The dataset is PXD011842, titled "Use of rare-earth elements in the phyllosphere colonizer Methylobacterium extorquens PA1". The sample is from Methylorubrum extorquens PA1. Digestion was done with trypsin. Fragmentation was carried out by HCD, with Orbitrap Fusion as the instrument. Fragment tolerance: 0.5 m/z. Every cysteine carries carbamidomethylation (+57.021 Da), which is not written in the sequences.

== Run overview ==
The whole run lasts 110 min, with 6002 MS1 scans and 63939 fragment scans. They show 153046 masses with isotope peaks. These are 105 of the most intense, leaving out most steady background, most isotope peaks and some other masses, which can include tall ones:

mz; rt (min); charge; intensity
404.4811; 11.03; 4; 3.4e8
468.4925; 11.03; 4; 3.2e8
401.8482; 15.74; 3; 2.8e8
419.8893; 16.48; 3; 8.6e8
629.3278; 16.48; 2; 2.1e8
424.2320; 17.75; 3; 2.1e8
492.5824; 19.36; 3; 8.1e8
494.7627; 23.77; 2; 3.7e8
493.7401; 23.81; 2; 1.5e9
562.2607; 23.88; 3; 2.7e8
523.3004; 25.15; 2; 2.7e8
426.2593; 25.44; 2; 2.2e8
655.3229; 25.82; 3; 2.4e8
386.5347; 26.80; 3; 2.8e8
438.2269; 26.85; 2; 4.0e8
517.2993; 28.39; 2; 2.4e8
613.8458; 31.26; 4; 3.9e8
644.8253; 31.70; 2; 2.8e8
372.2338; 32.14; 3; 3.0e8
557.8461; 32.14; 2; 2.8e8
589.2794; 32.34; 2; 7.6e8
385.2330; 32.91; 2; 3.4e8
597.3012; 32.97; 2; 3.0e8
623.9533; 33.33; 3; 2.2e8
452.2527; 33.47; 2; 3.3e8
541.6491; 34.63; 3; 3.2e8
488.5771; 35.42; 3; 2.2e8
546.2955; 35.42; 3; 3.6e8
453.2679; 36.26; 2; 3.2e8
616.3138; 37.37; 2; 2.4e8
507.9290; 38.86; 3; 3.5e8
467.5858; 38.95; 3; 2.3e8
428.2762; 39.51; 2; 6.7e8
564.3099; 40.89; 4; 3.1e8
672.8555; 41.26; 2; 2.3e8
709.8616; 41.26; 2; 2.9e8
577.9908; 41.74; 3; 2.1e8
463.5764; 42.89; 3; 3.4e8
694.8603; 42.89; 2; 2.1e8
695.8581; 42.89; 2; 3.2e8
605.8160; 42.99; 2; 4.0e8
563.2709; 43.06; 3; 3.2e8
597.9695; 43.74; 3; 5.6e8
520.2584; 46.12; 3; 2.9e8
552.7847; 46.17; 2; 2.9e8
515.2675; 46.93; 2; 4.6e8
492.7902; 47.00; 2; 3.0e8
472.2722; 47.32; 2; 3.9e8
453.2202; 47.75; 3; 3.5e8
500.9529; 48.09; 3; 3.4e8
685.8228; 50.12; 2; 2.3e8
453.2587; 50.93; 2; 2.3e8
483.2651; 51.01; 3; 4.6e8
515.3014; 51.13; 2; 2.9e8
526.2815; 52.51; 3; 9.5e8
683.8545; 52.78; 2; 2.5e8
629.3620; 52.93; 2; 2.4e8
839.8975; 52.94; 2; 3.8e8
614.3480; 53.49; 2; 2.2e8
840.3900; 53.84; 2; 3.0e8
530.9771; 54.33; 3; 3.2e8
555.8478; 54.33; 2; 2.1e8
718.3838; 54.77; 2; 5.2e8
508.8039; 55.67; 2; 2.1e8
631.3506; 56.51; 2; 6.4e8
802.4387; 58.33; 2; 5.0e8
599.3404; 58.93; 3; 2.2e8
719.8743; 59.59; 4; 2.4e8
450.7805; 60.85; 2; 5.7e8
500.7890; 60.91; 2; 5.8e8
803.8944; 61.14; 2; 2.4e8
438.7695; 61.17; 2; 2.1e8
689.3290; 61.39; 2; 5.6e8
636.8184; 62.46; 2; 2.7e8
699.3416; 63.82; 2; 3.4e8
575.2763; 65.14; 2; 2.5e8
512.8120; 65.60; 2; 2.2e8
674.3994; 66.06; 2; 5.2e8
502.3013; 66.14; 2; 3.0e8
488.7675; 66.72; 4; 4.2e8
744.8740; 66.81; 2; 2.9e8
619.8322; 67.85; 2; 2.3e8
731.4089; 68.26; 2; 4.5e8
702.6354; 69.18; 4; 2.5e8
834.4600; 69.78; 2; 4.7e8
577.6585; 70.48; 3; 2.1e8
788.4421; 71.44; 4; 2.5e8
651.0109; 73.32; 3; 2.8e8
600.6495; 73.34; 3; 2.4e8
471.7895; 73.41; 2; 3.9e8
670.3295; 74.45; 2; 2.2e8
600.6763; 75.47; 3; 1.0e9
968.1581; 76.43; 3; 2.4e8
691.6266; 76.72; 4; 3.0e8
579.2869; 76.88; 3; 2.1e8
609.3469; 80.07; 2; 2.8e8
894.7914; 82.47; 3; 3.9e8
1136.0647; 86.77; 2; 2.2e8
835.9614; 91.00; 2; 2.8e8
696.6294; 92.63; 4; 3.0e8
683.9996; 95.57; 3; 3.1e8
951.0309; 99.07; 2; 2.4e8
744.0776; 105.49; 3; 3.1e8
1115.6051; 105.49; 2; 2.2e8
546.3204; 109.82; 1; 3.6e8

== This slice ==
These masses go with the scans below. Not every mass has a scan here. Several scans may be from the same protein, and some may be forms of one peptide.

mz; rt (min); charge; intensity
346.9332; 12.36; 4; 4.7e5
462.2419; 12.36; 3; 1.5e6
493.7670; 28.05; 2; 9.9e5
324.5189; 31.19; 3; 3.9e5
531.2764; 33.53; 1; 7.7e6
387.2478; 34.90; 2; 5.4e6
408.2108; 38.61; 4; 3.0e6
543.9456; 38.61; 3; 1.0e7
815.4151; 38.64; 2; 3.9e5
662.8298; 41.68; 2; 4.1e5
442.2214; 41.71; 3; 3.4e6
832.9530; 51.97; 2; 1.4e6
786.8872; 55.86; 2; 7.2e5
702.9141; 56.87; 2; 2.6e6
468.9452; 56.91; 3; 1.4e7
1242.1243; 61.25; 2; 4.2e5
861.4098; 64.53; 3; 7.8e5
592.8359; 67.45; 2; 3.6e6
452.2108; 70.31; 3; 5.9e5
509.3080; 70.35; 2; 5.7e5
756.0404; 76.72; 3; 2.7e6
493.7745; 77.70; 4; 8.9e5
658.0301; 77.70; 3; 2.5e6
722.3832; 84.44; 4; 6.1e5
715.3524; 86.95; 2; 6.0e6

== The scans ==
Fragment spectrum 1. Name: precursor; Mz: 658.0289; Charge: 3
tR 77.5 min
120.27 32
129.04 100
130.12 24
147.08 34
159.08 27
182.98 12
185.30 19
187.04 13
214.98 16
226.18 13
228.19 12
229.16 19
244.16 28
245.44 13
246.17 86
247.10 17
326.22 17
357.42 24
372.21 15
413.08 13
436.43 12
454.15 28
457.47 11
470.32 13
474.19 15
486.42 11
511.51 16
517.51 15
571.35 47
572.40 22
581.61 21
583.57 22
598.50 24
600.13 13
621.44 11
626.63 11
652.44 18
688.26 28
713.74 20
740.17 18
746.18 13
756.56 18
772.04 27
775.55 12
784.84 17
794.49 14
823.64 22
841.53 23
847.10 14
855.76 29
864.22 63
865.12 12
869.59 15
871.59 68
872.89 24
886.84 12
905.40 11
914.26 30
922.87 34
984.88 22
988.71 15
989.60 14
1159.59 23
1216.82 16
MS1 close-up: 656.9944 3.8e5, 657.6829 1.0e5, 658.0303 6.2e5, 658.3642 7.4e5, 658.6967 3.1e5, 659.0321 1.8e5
Proposed peptide: KQDLLDQFLDGKPLDVK, probability 99%
Interpreted peaks:
  129.04 b2++ or y1-H2O
  246.17 y2
  871.59 y8
  864.22 b15++
  571.35 y5
  922.87 y16++
  147.08 y1
  120.27 imm. F
  688.26 y12++
  357.42 b6++
  598.50 b5
  841.53 b7
  572.40 y5 iso1
  229.16 a2 or y2-NH3
  756.56 y7
  652.44 precursor-H2O+++
  1216.82 b10
  372.21 b3
  988.71 b8
  474.19 y4
  600.13 b10-H2O++
  436.43 y8++
  228.19 y2-H2O

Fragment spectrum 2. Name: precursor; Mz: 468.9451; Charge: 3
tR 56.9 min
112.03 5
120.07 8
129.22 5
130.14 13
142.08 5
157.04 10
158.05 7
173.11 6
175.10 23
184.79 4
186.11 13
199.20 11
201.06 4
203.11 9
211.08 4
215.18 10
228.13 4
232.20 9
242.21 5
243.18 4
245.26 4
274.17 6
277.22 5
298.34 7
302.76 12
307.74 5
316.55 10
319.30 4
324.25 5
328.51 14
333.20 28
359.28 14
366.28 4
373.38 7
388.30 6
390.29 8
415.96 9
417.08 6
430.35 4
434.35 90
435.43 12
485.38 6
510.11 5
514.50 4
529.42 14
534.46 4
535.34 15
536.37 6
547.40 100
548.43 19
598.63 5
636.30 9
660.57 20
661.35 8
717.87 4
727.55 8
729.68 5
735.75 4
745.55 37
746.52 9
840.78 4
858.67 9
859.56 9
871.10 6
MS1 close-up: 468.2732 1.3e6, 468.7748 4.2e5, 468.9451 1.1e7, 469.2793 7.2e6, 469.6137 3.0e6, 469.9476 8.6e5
Proposed peptide: TTGKFPLILTTGR, probability 99%
Interpreted peaks:
  547.40 y5
  434.35 y4
  745.55 b7
  333.20 y3
  175.10 y1
  660.57 y6
  548.43 y5 iso1
  535.34 b5
  529.42 y5-H2O
  435.43 y4 iso1
  215.18 y2-NH3
  858.67 b8
  203.11 b2
  746.52 b7 iso1
  232.20 y2
  120.07 imm. F
  727.55 b7-H2O
  373.38 b7++
  388.30 b4
  536.37 b5 iso1
  242.21 b3-H2O

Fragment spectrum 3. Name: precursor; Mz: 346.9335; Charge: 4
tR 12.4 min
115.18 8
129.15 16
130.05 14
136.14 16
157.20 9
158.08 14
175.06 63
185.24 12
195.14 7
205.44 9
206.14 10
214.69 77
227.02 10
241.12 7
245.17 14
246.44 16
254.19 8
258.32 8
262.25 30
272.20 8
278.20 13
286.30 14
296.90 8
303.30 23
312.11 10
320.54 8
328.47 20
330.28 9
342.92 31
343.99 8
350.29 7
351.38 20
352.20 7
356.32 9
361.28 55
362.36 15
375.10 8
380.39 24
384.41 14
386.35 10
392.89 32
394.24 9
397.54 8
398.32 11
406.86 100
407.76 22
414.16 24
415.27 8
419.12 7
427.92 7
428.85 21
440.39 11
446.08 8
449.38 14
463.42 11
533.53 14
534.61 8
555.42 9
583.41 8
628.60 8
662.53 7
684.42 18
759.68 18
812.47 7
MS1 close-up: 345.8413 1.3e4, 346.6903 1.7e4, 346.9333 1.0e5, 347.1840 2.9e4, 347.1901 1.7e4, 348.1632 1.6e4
Proposed peptide: TCRHEQLVVSR, probability 99%
Interpreted peaks:
  406.86 b6++
  175.06 y1
  361.28 y3
  262.25 y2
  351.38 y6++
  684.42 b5
  362.36 y3 iso1
  245.17 y2-NH3 or b2-NH3
  278.20 b4++ or y5-H2O++
  463.42 b7++
  157.20 y1-H2O
  555.42 b4 or y5-H2O
  812.47 b6

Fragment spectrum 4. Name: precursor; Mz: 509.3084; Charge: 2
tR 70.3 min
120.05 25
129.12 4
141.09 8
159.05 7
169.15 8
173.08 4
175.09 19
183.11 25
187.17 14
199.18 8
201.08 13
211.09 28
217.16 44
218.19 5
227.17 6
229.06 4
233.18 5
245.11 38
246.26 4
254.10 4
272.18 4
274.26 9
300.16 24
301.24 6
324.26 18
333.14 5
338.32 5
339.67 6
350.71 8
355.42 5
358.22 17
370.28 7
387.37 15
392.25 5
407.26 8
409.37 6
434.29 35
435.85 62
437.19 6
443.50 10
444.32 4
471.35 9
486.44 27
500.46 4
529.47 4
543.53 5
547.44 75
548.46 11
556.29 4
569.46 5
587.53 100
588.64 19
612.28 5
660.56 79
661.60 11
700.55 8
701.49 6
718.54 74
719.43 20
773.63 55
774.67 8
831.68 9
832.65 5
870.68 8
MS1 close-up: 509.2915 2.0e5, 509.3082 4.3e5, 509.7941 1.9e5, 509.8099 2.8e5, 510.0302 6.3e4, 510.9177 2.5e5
Against scan 2, the neutral mass is about 387.21 Da lighter. The peaks in common include scan 2's y1, y3, y4, y5 and y6. Shifted by that mass: scan 2's b7 to 358.22 (b3 here), b8 to 471.35 (b4 here).
Proposed peptide: FPLILTTGR, probability 99%
Interpreted peaks:
  660.56 y6
  547.44 y5
  435.85 y8++
  773.63 y7
  217.16 a2
  245.11 b2
  434.29 y4
  175.09 y1
  358.22 b3
  387.37 y7++
  548.46 y5 iso1
  661.60 y6 iso1
  274.26 y5++
  471.35 b4
  870.68 y8
  774.67 y7 iso1
  227.17 b2-H2O
  333.14 y3
  500.46 precursor-H2O++
  529.47 y5-H2O

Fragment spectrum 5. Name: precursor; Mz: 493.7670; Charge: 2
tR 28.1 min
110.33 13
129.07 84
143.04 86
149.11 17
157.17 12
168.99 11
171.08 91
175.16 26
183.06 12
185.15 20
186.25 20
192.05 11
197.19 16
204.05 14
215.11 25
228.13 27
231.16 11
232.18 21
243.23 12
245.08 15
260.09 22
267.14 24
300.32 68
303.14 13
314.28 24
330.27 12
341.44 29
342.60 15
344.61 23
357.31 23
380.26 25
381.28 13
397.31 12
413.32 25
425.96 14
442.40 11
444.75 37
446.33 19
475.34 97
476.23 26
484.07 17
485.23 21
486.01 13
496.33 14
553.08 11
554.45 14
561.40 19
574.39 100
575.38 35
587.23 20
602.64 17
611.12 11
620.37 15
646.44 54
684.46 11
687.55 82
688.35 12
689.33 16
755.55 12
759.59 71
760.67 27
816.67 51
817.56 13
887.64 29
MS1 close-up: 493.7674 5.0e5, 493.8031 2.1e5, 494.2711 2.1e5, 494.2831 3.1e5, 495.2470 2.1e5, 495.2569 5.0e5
Proposed peptide: VAELVNEGR, probability 99%
Interpreted peaks:
  574.39 y5
  475.34 y4
  171.08 b2
  143.04 a2
  687.55 y6
  300.32 b3
  816.67 y7
  575.38 y5 iso1
  887.64 y8
  175.16 y1
  476.23 y4 iso1
  413.32 b4
  232.18 y2
  817.56 y7 iso1
  157.17 y1-H2O
  755.55 b7
  688.35 y6 iso1

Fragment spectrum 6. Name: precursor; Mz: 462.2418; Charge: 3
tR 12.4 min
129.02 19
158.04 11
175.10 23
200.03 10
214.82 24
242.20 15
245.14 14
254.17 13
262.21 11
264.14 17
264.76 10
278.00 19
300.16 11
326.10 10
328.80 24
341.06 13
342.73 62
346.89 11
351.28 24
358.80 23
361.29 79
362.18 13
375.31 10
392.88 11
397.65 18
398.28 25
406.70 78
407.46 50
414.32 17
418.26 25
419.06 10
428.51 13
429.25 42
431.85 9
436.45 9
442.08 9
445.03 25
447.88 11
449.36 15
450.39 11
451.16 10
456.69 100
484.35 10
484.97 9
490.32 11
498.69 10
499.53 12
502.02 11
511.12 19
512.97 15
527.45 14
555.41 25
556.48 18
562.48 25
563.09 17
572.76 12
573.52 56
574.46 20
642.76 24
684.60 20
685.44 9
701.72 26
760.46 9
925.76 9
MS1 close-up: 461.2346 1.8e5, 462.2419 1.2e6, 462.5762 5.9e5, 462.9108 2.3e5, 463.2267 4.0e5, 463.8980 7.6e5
The same neutral mass as scan 3, at another charge and at about the same time. The peaks in common include that scan's b6++, y1, y3 and y6++.
Proposed peptide: TCRHEQLVVSR, probability 99%
Interpreted peaks:
  456.69 precursor-H2O+++
  361.29 y3
  406.70 b6++
  573.52 y5
  701.72 y6
  418.26 b3
  562.48 y9++ or b9++
  555.41 b4
  642.76 y10++
  351.28 y6++
  175.10 y1
  574.46 y5 iso1
  512.97 b8++
  362.18 y3 iso1
  262.21 y2 or b2
  484.35 y8++
  419.06 b3 iso1

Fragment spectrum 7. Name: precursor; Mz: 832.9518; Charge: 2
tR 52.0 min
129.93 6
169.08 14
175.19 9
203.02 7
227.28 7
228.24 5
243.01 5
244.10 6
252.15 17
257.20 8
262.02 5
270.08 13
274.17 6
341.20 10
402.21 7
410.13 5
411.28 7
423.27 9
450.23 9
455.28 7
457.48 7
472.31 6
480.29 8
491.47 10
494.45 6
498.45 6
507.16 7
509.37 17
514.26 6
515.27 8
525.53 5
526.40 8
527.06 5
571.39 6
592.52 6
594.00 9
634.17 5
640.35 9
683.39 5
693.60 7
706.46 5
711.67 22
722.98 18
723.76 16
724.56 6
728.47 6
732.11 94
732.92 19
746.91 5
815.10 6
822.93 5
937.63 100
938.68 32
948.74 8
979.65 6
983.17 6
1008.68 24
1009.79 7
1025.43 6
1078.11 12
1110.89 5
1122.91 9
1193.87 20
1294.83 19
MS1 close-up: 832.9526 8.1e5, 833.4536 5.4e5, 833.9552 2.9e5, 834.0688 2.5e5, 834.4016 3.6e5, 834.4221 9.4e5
Proposed peptide: TTPATANAPEPVLQVR, probability 99%
Interpreted peaks:
  937.63 y8
  732.11 y14++
  938.68 y8 iso1
  1008.68 y9
  711.67 y6
  1193.87 y11
  1294.83 y12
  722.98 y14-H2O++
  175.19 y1 or a2
  1122.91 y10
  640.35 b7-NH3
  257.20 y2-NH3
  515.27 y4 or a6
  402.21 y3
  693.60 y6-H2O
  1009.79 y9 iso1
  203.02 b2
  274.17 y2
  728.47 b8
  472.31 b5
  498.45 y4-NH3
  525.53 b6-H2O

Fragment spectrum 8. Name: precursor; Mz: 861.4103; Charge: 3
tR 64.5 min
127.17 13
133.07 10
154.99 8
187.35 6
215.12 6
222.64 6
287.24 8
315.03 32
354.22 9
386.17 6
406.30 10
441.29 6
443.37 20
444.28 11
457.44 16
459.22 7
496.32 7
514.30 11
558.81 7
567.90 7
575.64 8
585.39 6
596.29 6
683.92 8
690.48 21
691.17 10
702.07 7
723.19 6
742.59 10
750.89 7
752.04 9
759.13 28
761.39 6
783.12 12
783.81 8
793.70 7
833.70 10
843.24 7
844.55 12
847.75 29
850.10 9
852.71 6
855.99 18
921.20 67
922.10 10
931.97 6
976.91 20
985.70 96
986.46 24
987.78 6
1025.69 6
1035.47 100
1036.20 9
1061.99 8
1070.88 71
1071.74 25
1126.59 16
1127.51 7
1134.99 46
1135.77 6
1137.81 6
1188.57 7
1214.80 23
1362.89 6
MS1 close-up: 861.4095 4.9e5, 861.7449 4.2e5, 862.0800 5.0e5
Proposed peptide: GPCQAVEFEGQPYTVCTVDLRR, probability 99%
Interpreted peaks:
  1035.47 y17++
  985.70 y16++
  1070.88 y18++
  921.20 y15++
  1134.99 y19++
  315.03 b3
  847.75 y14++
  1214.80 y20++
  690.48 y11++ or y17+++
  443.37 b4
  976.91 y16-NH3++ or y16-H2O++
  1126.59 b20++
  127.17 a2
  783.12 y13++ or b14++
  514.30 b5
  287.24 a3
  154.99 b2
  496.32 b5-H2O
  596.29 b6-NH3

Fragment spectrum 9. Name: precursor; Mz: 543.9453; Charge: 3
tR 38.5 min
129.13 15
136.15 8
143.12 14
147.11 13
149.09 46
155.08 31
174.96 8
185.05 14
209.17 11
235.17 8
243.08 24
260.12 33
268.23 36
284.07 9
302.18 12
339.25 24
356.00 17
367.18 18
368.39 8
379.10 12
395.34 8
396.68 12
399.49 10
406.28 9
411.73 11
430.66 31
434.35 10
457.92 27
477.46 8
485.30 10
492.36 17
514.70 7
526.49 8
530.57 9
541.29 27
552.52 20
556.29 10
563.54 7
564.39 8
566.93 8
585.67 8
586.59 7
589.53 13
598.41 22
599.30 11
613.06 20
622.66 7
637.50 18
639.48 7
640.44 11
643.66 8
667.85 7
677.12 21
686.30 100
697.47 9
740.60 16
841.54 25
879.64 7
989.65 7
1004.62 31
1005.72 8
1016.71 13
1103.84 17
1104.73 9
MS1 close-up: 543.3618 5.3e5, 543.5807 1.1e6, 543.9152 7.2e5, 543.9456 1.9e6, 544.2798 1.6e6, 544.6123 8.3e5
Proposed peptide: MQPGIVYTTFHHAK, probability 99%
Interpreted peaks:
  686.30 y12++
  260.12 b2
  1004.62 y8
  457.92 y12+++
  841.54 y7
  339.25 b3-H2O
  598.41 a6
  677.12 y12-H2O++
  552.52 y9++
  637.50 y11++
  492.36 y4
  1103.84 y9
  740.60 y6
  129.13 y1-H2O
  147.11 y1
  1104.73 y9 iso1
  395.34 b7++
  136.15 imm. Y
  1005.72 y8 iso1
  639.48 y5

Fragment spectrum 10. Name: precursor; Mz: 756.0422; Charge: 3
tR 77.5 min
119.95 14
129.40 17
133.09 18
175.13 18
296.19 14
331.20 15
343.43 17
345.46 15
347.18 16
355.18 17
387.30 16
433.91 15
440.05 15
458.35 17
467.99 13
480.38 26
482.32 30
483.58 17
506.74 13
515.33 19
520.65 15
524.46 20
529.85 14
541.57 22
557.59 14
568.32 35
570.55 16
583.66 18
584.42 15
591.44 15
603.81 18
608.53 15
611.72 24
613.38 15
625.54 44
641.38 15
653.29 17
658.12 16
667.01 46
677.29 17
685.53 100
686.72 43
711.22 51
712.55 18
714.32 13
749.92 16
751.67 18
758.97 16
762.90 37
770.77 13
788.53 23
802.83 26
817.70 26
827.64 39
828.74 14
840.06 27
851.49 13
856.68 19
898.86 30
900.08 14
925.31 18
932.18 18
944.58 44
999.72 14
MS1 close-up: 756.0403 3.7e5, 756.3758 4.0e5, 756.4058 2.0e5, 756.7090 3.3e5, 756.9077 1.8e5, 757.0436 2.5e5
Proposed peptide: none found

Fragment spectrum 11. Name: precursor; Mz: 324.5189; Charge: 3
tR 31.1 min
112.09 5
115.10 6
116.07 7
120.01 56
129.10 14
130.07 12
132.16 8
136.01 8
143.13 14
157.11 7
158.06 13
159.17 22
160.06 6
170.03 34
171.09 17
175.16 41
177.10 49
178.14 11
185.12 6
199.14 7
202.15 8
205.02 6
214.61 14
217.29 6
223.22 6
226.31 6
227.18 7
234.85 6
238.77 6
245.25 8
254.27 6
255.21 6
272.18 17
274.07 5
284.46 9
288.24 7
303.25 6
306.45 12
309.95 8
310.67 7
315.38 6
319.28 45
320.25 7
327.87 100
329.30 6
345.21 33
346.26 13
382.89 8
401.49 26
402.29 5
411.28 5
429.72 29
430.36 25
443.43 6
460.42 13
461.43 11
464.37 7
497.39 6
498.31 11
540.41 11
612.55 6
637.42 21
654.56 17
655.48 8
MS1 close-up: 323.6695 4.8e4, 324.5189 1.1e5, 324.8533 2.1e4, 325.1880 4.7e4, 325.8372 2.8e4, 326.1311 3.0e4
Proposed peptide: LGFPERPR, probability 99%
Interpreted peaks:
  327.87 y5++
  120.01 imm. F
  175.16 y1
  429.72 y7++
  401.49 y6++
  272.18 y2
  654.56 y5
  143.13 a2
  158.06 y1-NH3
  655.48 y5 iso1

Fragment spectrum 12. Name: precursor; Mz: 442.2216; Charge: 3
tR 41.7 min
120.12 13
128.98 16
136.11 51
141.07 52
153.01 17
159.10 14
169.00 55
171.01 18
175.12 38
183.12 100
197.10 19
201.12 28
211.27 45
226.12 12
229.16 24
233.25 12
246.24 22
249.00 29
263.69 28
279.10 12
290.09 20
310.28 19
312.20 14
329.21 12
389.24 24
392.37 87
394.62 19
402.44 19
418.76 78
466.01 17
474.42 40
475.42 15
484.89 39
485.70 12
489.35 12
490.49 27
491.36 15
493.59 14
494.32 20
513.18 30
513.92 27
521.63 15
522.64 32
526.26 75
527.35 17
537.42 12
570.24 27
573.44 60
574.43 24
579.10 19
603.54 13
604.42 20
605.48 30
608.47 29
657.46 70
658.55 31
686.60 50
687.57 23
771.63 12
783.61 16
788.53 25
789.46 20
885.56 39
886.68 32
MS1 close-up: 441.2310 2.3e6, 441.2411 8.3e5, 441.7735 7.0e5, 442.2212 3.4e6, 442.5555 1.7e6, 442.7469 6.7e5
Proposed peptide: APLGTPMMHVDR, probability 99%
Interpreted peaks:
  418.76 y11+++
  526.26 y4
  657.46 y5
  169.00 b2
  141.07 a2
  885.56 y7
  175.12 y1
  522.64 y9++
  658.55 y5 iso1
  263.69 y6+++ or y4++
  788.53 y6
  389.24 y3
  290.09 y2
  394.62 y6++
  579.10 y10++
  527.35 y4 iso1
  493.59 y8++
  537.42 b6

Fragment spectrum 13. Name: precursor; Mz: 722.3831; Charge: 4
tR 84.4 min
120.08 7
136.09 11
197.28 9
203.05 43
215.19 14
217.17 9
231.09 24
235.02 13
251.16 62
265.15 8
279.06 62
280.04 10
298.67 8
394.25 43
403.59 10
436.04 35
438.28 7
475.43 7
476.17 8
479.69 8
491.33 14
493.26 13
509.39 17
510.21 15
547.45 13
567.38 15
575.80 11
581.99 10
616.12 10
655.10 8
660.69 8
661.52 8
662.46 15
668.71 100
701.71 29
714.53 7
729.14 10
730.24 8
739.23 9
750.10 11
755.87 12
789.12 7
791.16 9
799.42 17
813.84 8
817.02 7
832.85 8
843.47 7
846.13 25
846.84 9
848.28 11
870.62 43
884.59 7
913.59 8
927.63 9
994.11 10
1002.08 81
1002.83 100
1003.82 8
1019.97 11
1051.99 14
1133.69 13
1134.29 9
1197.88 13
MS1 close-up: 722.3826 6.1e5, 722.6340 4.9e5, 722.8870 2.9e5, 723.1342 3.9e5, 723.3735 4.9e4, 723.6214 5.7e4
Compared with scan 4, the neutral mass is about 1868.90 Da heavier. Shared peaks include scan 4's y5, y6, y8 and y8++.
Proposed peptide: FMITEYVPTDERTTGKFPLILTTGR, probability 99%
Interpreted peaks:
  668.71 y18+++
  1002.08 y18++
  279.06 b2
  251.16 a2
  870.62 y8
  436.04 y8++
  701.71 y19+++
  509.39 y9++
  215.19 y2-NH3
  1051.99 y19++
  493.26 b4
  1197.88 y21++
  547.45 y5
  136.09 imm. Y
  832.85 y22+++
  660.69 y6
  475.43 b4-H2O
  884.59 b7

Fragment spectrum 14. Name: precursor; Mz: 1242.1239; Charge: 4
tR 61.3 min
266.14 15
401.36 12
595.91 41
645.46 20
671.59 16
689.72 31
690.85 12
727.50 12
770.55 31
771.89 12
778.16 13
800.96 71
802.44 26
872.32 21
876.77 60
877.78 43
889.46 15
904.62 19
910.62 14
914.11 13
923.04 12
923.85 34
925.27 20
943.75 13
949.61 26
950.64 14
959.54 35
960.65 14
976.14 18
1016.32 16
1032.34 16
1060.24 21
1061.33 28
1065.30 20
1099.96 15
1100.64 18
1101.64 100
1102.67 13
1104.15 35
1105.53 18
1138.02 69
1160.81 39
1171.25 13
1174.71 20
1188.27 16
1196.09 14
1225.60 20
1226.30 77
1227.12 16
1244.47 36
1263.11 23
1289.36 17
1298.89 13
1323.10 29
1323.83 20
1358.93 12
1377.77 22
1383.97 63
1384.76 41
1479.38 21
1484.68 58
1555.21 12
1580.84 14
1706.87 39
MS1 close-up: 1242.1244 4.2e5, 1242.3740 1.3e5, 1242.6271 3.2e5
Proposed peptide: no confident match

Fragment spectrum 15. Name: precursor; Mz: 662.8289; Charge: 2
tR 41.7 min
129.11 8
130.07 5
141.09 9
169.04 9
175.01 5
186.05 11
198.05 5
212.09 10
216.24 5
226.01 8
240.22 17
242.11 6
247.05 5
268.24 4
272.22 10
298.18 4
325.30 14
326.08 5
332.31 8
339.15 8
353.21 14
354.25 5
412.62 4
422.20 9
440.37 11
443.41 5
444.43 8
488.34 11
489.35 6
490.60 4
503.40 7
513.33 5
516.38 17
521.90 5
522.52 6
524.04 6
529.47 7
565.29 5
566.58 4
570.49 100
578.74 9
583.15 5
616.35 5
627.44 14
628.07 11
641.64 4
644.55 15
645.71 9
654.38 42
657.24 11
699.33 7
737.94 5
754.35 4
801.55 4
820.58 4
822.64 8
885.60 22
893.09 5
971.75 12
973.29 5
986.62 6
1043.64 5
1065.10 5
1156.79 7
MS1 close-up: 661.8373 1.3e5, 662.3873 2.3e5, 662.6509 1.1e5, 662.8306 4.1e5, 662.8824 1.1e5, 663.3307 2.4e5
Same neutral mass as scan 12, at another charge and at about the same time. The peaks in common include that scan's b2, y1, y5 and y10++.
Proposed peptide: APLGTPMMHVDR, probability 99%
Interpreted peaks:
  627.44 y11++
  440.37 b5
  657.24 y5
  169.04 b2
  141.09 a2
  578.74 y10++
  422.20 b5-H2O
  339.15 b4
  175.01 y1

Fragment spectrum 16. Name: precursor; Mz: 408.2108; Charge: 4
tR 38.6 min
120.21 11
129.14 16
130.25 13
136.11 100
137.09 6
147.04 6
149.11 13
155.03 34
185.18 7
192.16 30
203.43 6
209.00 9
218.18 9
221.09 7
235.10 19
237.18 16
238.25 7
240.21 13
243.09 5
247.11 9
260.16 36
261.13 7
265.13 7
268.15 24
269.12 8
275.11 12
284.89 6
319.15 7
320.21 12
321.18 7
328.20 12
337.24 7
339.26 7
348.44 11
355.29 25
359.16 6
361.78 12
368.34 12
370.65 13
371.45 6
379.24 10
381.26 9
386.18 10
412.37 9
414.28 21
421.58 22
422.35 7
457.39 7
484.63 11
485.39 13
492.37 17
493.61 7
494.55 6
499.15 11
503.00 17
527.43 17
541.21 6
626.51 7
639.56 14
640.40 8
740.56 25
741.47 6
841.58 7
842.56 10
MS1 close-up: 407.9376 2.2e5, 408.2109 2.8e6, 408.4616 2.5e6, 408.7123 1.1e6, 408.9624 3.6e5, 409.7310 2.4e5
The same neutral mass as scan 9, at another charge and at about the same time. Recurring here: scan 9's b2, y4, y5, y6 and y7.
Proposed peptide: MQPGIVYTTFHHAK, probability 99%
Interpreted peaks:
  136.11 imm. Y
  260.16 b2
  355.29 y3
  740.56 y6
  421.58 y7++
  414.28 b4
  492.37 y4
  527.43 b5
  503.00 y8++
  129.14 y1-H2O
  639.56 y5
  120.21 imm. F
  218.18 y2
  640.40 y5 iso1
  337.24 y3-H2O
  841.58 y7
  339.26 b3-H2O
  626.51 b6
  741.47 y6 iso1
  243.09 b2-NH3

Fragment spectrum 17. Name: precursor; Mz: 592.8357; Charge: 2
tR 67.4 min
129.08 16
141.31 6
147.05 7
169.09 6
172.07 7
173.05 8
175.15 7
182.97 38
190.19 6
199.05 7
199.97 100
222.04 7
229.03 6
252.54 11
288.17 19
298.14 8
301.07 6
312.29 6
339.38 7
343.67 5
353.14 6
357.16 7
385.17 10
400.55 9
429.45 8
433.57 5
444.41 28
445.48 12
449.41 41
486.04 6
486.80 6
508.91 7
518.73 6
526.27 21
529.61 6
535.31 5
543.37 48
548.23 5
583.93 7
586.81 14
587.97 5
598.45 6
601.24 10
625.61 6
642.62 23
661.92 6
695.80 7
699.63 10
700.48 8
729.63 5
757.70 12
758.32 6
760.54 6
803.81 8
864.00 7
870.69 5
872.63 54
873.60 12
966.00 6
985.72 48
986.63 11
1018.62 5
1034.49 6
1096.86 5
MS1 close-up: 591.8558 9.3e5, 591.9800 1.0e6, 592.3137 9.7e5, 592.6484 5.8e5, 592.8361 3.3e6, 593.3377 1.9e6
Proposed peptide: AQIDDVVGVLR, probability 99%
Interpreted peaks:
  199.97 b2
  872.63 y8
  543.37 y5 or b5
  985.72 y9
  444.41 y4
  642.62 y6
  526.27 b5-NH3
  288.17 y2
  873.60 y8 iso1
  757.70 y7
  986.63 y9 iso1
  175.15 y1
  583.93 precursor-H2O++

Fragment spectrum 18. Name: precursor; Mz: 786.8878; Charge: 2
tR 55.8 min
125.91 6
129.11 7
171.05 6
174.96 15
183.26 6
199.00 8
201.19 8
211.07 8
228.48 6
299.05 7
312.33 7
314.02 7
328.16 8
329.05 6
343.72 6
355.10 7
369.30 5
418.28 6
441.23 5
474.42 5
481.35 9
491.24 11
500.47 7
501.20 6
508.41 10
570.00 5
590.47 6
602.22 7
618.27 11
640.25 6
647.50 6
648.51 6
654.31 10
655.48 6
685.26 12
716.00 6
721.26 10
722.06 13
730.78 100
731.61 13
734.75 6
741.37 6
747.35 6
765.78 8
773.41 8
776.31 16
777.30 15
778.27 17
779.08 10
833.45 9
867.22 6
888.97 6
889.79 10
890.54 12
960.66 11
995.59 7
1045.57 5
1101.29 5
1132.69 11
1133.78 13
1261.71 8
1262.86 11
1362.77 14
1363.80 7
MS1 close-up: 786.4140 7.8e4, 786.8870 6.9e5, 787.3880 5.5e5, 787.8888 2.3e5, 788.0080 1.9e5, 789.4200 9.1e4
Proposed peptide: IPTEGDAIETQGWR, probability 99%
Interpreted peaks:
  730.78 y13++
  778.27 precursor-H2O++
  776.31 y6
  174.96 y1
  1362.77 y12
  1132.69 y10
  960.66 y8
  889.79 y7
  211.07 b2
  1261.71 y11
  1363.80 y12 iso1
  312.33 b3
  647.50 y5
  418.28 y3
  183.26 a2
  441.23 b4

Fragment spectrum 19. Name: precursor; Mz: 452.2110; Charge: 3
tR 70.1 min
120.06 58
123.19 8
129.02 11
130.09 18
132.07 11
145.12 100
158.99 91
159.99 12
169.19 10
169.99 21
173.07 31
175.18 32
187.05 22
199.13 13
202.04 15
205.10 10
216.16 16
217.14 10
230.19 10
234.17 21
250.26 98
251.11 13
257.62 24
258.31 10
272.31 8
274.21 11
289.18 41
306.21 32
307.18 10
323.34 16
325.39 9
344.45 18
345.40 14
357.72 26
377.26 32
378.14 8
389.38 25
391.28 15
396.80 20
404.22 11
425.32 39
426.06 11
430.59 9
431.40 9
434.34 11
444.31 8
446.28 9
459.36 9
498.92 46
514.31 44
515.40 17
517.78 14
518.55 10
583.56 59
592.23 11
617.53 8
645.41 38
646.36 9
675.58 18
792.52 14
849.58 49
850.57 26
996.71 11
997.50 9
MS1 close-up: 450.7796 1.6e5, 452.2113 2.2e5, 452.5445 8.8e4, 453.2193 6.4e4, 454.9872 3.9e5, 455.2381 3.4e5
Proposed peptide: TAWFGFMHAMR, probability 99%
Interpreted peaks:
  145.12 a2
  158.99 imm. W
  120.06 imm. F
  849.58 y7
  498.92 y8++
  514.31 y4
  289.18 y2-NH3
  425.32 y7++
  645.41 y5
  306.21 y2
  377.26 y3
  175.18 y1
  173.07 b2
  850.57 y7 iso1
  396.80 y6++
  515.40 y4 iso1
  216.16 y5+++
  323.34 y5++
  792.52 y6
  446.28 precursor-H2O+++
  646.36 y5 iso1
  378.14 y3 iso1

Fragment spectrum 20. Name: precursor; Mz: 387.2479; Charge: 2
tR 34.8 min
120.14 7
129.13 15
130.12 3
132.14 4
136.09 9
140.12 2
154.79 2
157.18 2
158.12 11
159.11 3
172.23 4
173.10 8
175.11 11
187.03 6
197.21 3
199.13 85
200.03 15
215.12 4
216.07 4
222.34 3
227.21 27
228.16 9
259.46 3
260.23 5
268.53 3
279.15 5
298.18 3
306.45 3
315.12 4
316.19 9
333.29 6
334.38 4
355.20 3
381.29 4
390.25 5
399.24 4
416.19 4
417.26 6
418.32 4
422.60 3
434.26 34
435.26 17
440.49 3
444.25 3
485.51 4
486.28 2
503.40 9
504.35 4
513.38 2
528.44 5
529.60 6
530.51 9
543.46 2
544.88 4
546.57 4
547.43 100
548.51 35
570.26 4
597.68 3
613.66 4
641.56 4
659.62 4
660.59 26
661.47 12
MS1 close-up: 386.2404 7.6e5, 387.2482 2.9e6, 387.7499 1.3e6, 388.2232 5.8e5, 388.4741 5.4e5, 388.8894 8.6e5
Compared with scan 4, this peptide measures about 244.12 Da lighter. The peaks in common include that scan's y1, y3, y4, y5 and y6. Shifted by that mass: scan 4's b4 to 227.21 (b2 here).
Proposed peptide: LILTTGR, probability 70%; or ILLTTGR, probability 30%
I/L variants: identical fragment masses.
Interpreted peaks for the leading candidate:
  547.43 y5
  199.13 a2
  548.51 y5 iso1
  434.26 y4
  227.21 b2
  660.59 y6
  661.47 y6 iso1
  175.11 y1
  158.12 y1-NH3
  316.19 y3-NH3
  417.26 y4-NH3
  333.29 y3
  157.18 y1-H2O

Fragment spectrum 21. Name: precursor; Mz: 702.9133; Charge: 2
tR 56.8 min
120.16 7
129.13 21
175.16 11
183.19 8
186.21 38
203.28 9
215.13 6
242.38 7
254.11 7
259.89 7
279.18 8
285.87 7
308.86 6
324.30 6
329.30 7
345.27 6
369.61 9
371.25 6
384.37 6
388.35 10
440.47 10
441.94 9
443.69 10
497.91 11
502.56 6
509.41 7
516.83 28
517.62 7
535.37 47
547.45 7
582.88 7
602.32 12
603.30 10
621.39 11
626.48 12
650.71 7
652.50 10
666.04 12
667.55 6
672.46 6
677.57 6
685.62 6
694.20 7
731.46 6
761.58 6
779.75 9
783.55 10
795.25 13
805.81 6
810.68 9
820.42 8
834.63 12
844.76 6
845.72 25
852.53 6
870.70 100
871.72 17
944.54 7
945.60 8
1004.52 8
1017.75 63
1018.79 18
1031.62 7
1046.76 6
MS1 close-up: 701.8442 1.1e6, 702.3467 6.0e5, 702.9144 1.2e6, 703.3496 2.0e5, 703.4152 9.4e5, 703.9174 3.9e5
Same neutral mass as scan 2, in a different charge state and at about the same time. The peaks in common include that scan's b2, b4, b5 and y5.
Proposed peptide: TTGKFPLILTTGR, probability 99%
Interpreted peaks:
  870.70 y8
  1017.75 y9
  535.37 b5
  1018.79 y9 iso1
  871.72 y8 iso1
  602.32 y11++
  175.16 y1 or a2
  388.35 b4
  652.50 y12++
  203.28 b2
  120.16 imm. F
  547.45 y5
  694.20 precursor-H2O++
  509.41 y9++
  371.25 b4-NH3

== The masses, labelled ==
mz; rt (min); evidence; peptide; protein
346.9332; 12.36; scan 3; TCRHEQLVVSR; HlyC/CorC family transporter (A0AAX3WPU1)
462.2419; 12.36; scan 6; TCRHEQLVVSR; HlyC/CorC family transporter (A0AAX3WPU1)
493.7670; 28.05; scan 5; VAELVNEGR; HlyC/CorC family transporter (A0AAX3WPU1)
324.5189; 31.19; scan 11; LGFPERPR; HlyC/CorC family transporter (A0AAX3WPU1)
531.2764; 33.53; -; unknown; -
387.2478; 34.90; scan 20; LILTTGR (I or L uncertain); Formate dehydrogenase subunit alpha (A0A1S1P3A3)
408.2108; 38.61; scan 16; MQPGIVYTTFHHAK; Formate dehydrogenase subunit alpha (A0A1S1P3A3)
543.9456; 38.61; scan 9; MQPGIVYTTFHHAK; Formate dehydrogenase subunit alpha (A0A1S1P3A3)
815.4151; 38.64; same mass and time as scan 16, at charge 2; MQPGIVYTTFHHAK; Formate dehydrogenase subunit alpha (A0A1S1P3A3)
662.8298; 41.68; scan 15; APLGTPMMHVDR; Formate dehydrogenase subunit alpha (A0A1S1P3A3)
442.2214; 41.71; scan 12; APLGTPMMHVDR; Formate dehydrogenase subunit alpha (A0A1S1P3A3)
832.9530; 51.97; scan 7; TTPATANAPEPVLQVR; N-acetyltransferase (A0A2N9AK56)
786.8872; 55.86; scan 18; IPTEGDAIETQGWR; HlyC/CorC family transporter (A0AAX3WPU1)
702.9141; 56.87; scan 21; TTGKFPLILTTGR; Formate dehydrogenase subunit alpha (A0A1S1P3A3)
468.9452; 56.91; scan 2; TTGKFPLILTTGR; Formate dehydrogenase subunit alpha (A0A1S1P3A3)
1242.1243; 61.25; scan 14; unknown; -
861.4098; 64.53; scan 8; GPCQAVEFEGQPYTVCTVDLRR; Phosphodiester glycosidase family protein (A0AAX3WL69)
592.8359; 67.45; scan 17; AQIDDVVGVLR; HlyC/CorC family transporter (A0AAX3WPU1)
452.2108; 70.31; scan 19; TAWFGFMHAMR; Uncharacterized protein (A0A1P8QSJ0)
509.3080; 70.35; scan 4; FPLILTTGR; Formate dehydrogenase subunit alpha (A0A1S1P3A3)
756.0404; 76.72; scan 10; unknown; -
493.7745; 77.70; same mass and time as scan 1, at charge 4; KQDLLDQFLDGKPLDVK; HlyC/CorC family transporter (A0AAX3WPU1)
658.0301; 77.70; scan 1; KQDLLDQFLDGKPLDVK; HlyC/CorC family transporter (A0AAX3WPU1)
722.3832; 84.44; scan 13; FMITEYVPTDERTTGKFPLILTTGR; Formate dehydrogenase subunit alpha (A0A1S1P3A3)
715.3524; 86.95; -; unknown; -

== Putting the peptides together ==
- Scans 1, 3, 5, 6, 11, 17 and 18: 6 peptides of HlyC/CorC family transporter (KEC54_12545, A0AAX3WPU1, Methylorubrum extorquens). These scans cover residues 40-48, 252-290, 378-385 and 403-416 of its 438 residues.
- Scans 2, 4, 9, 12, 13, 15, 16, 20 and 21: 6 peptides of Formate dehydrogenase subunit alpha (BK022_05315, A0A1S1P3A3, Methylorubrum extorquens). These scans cover residues 777-788, 796-820 and 882-895 of its 950 residues.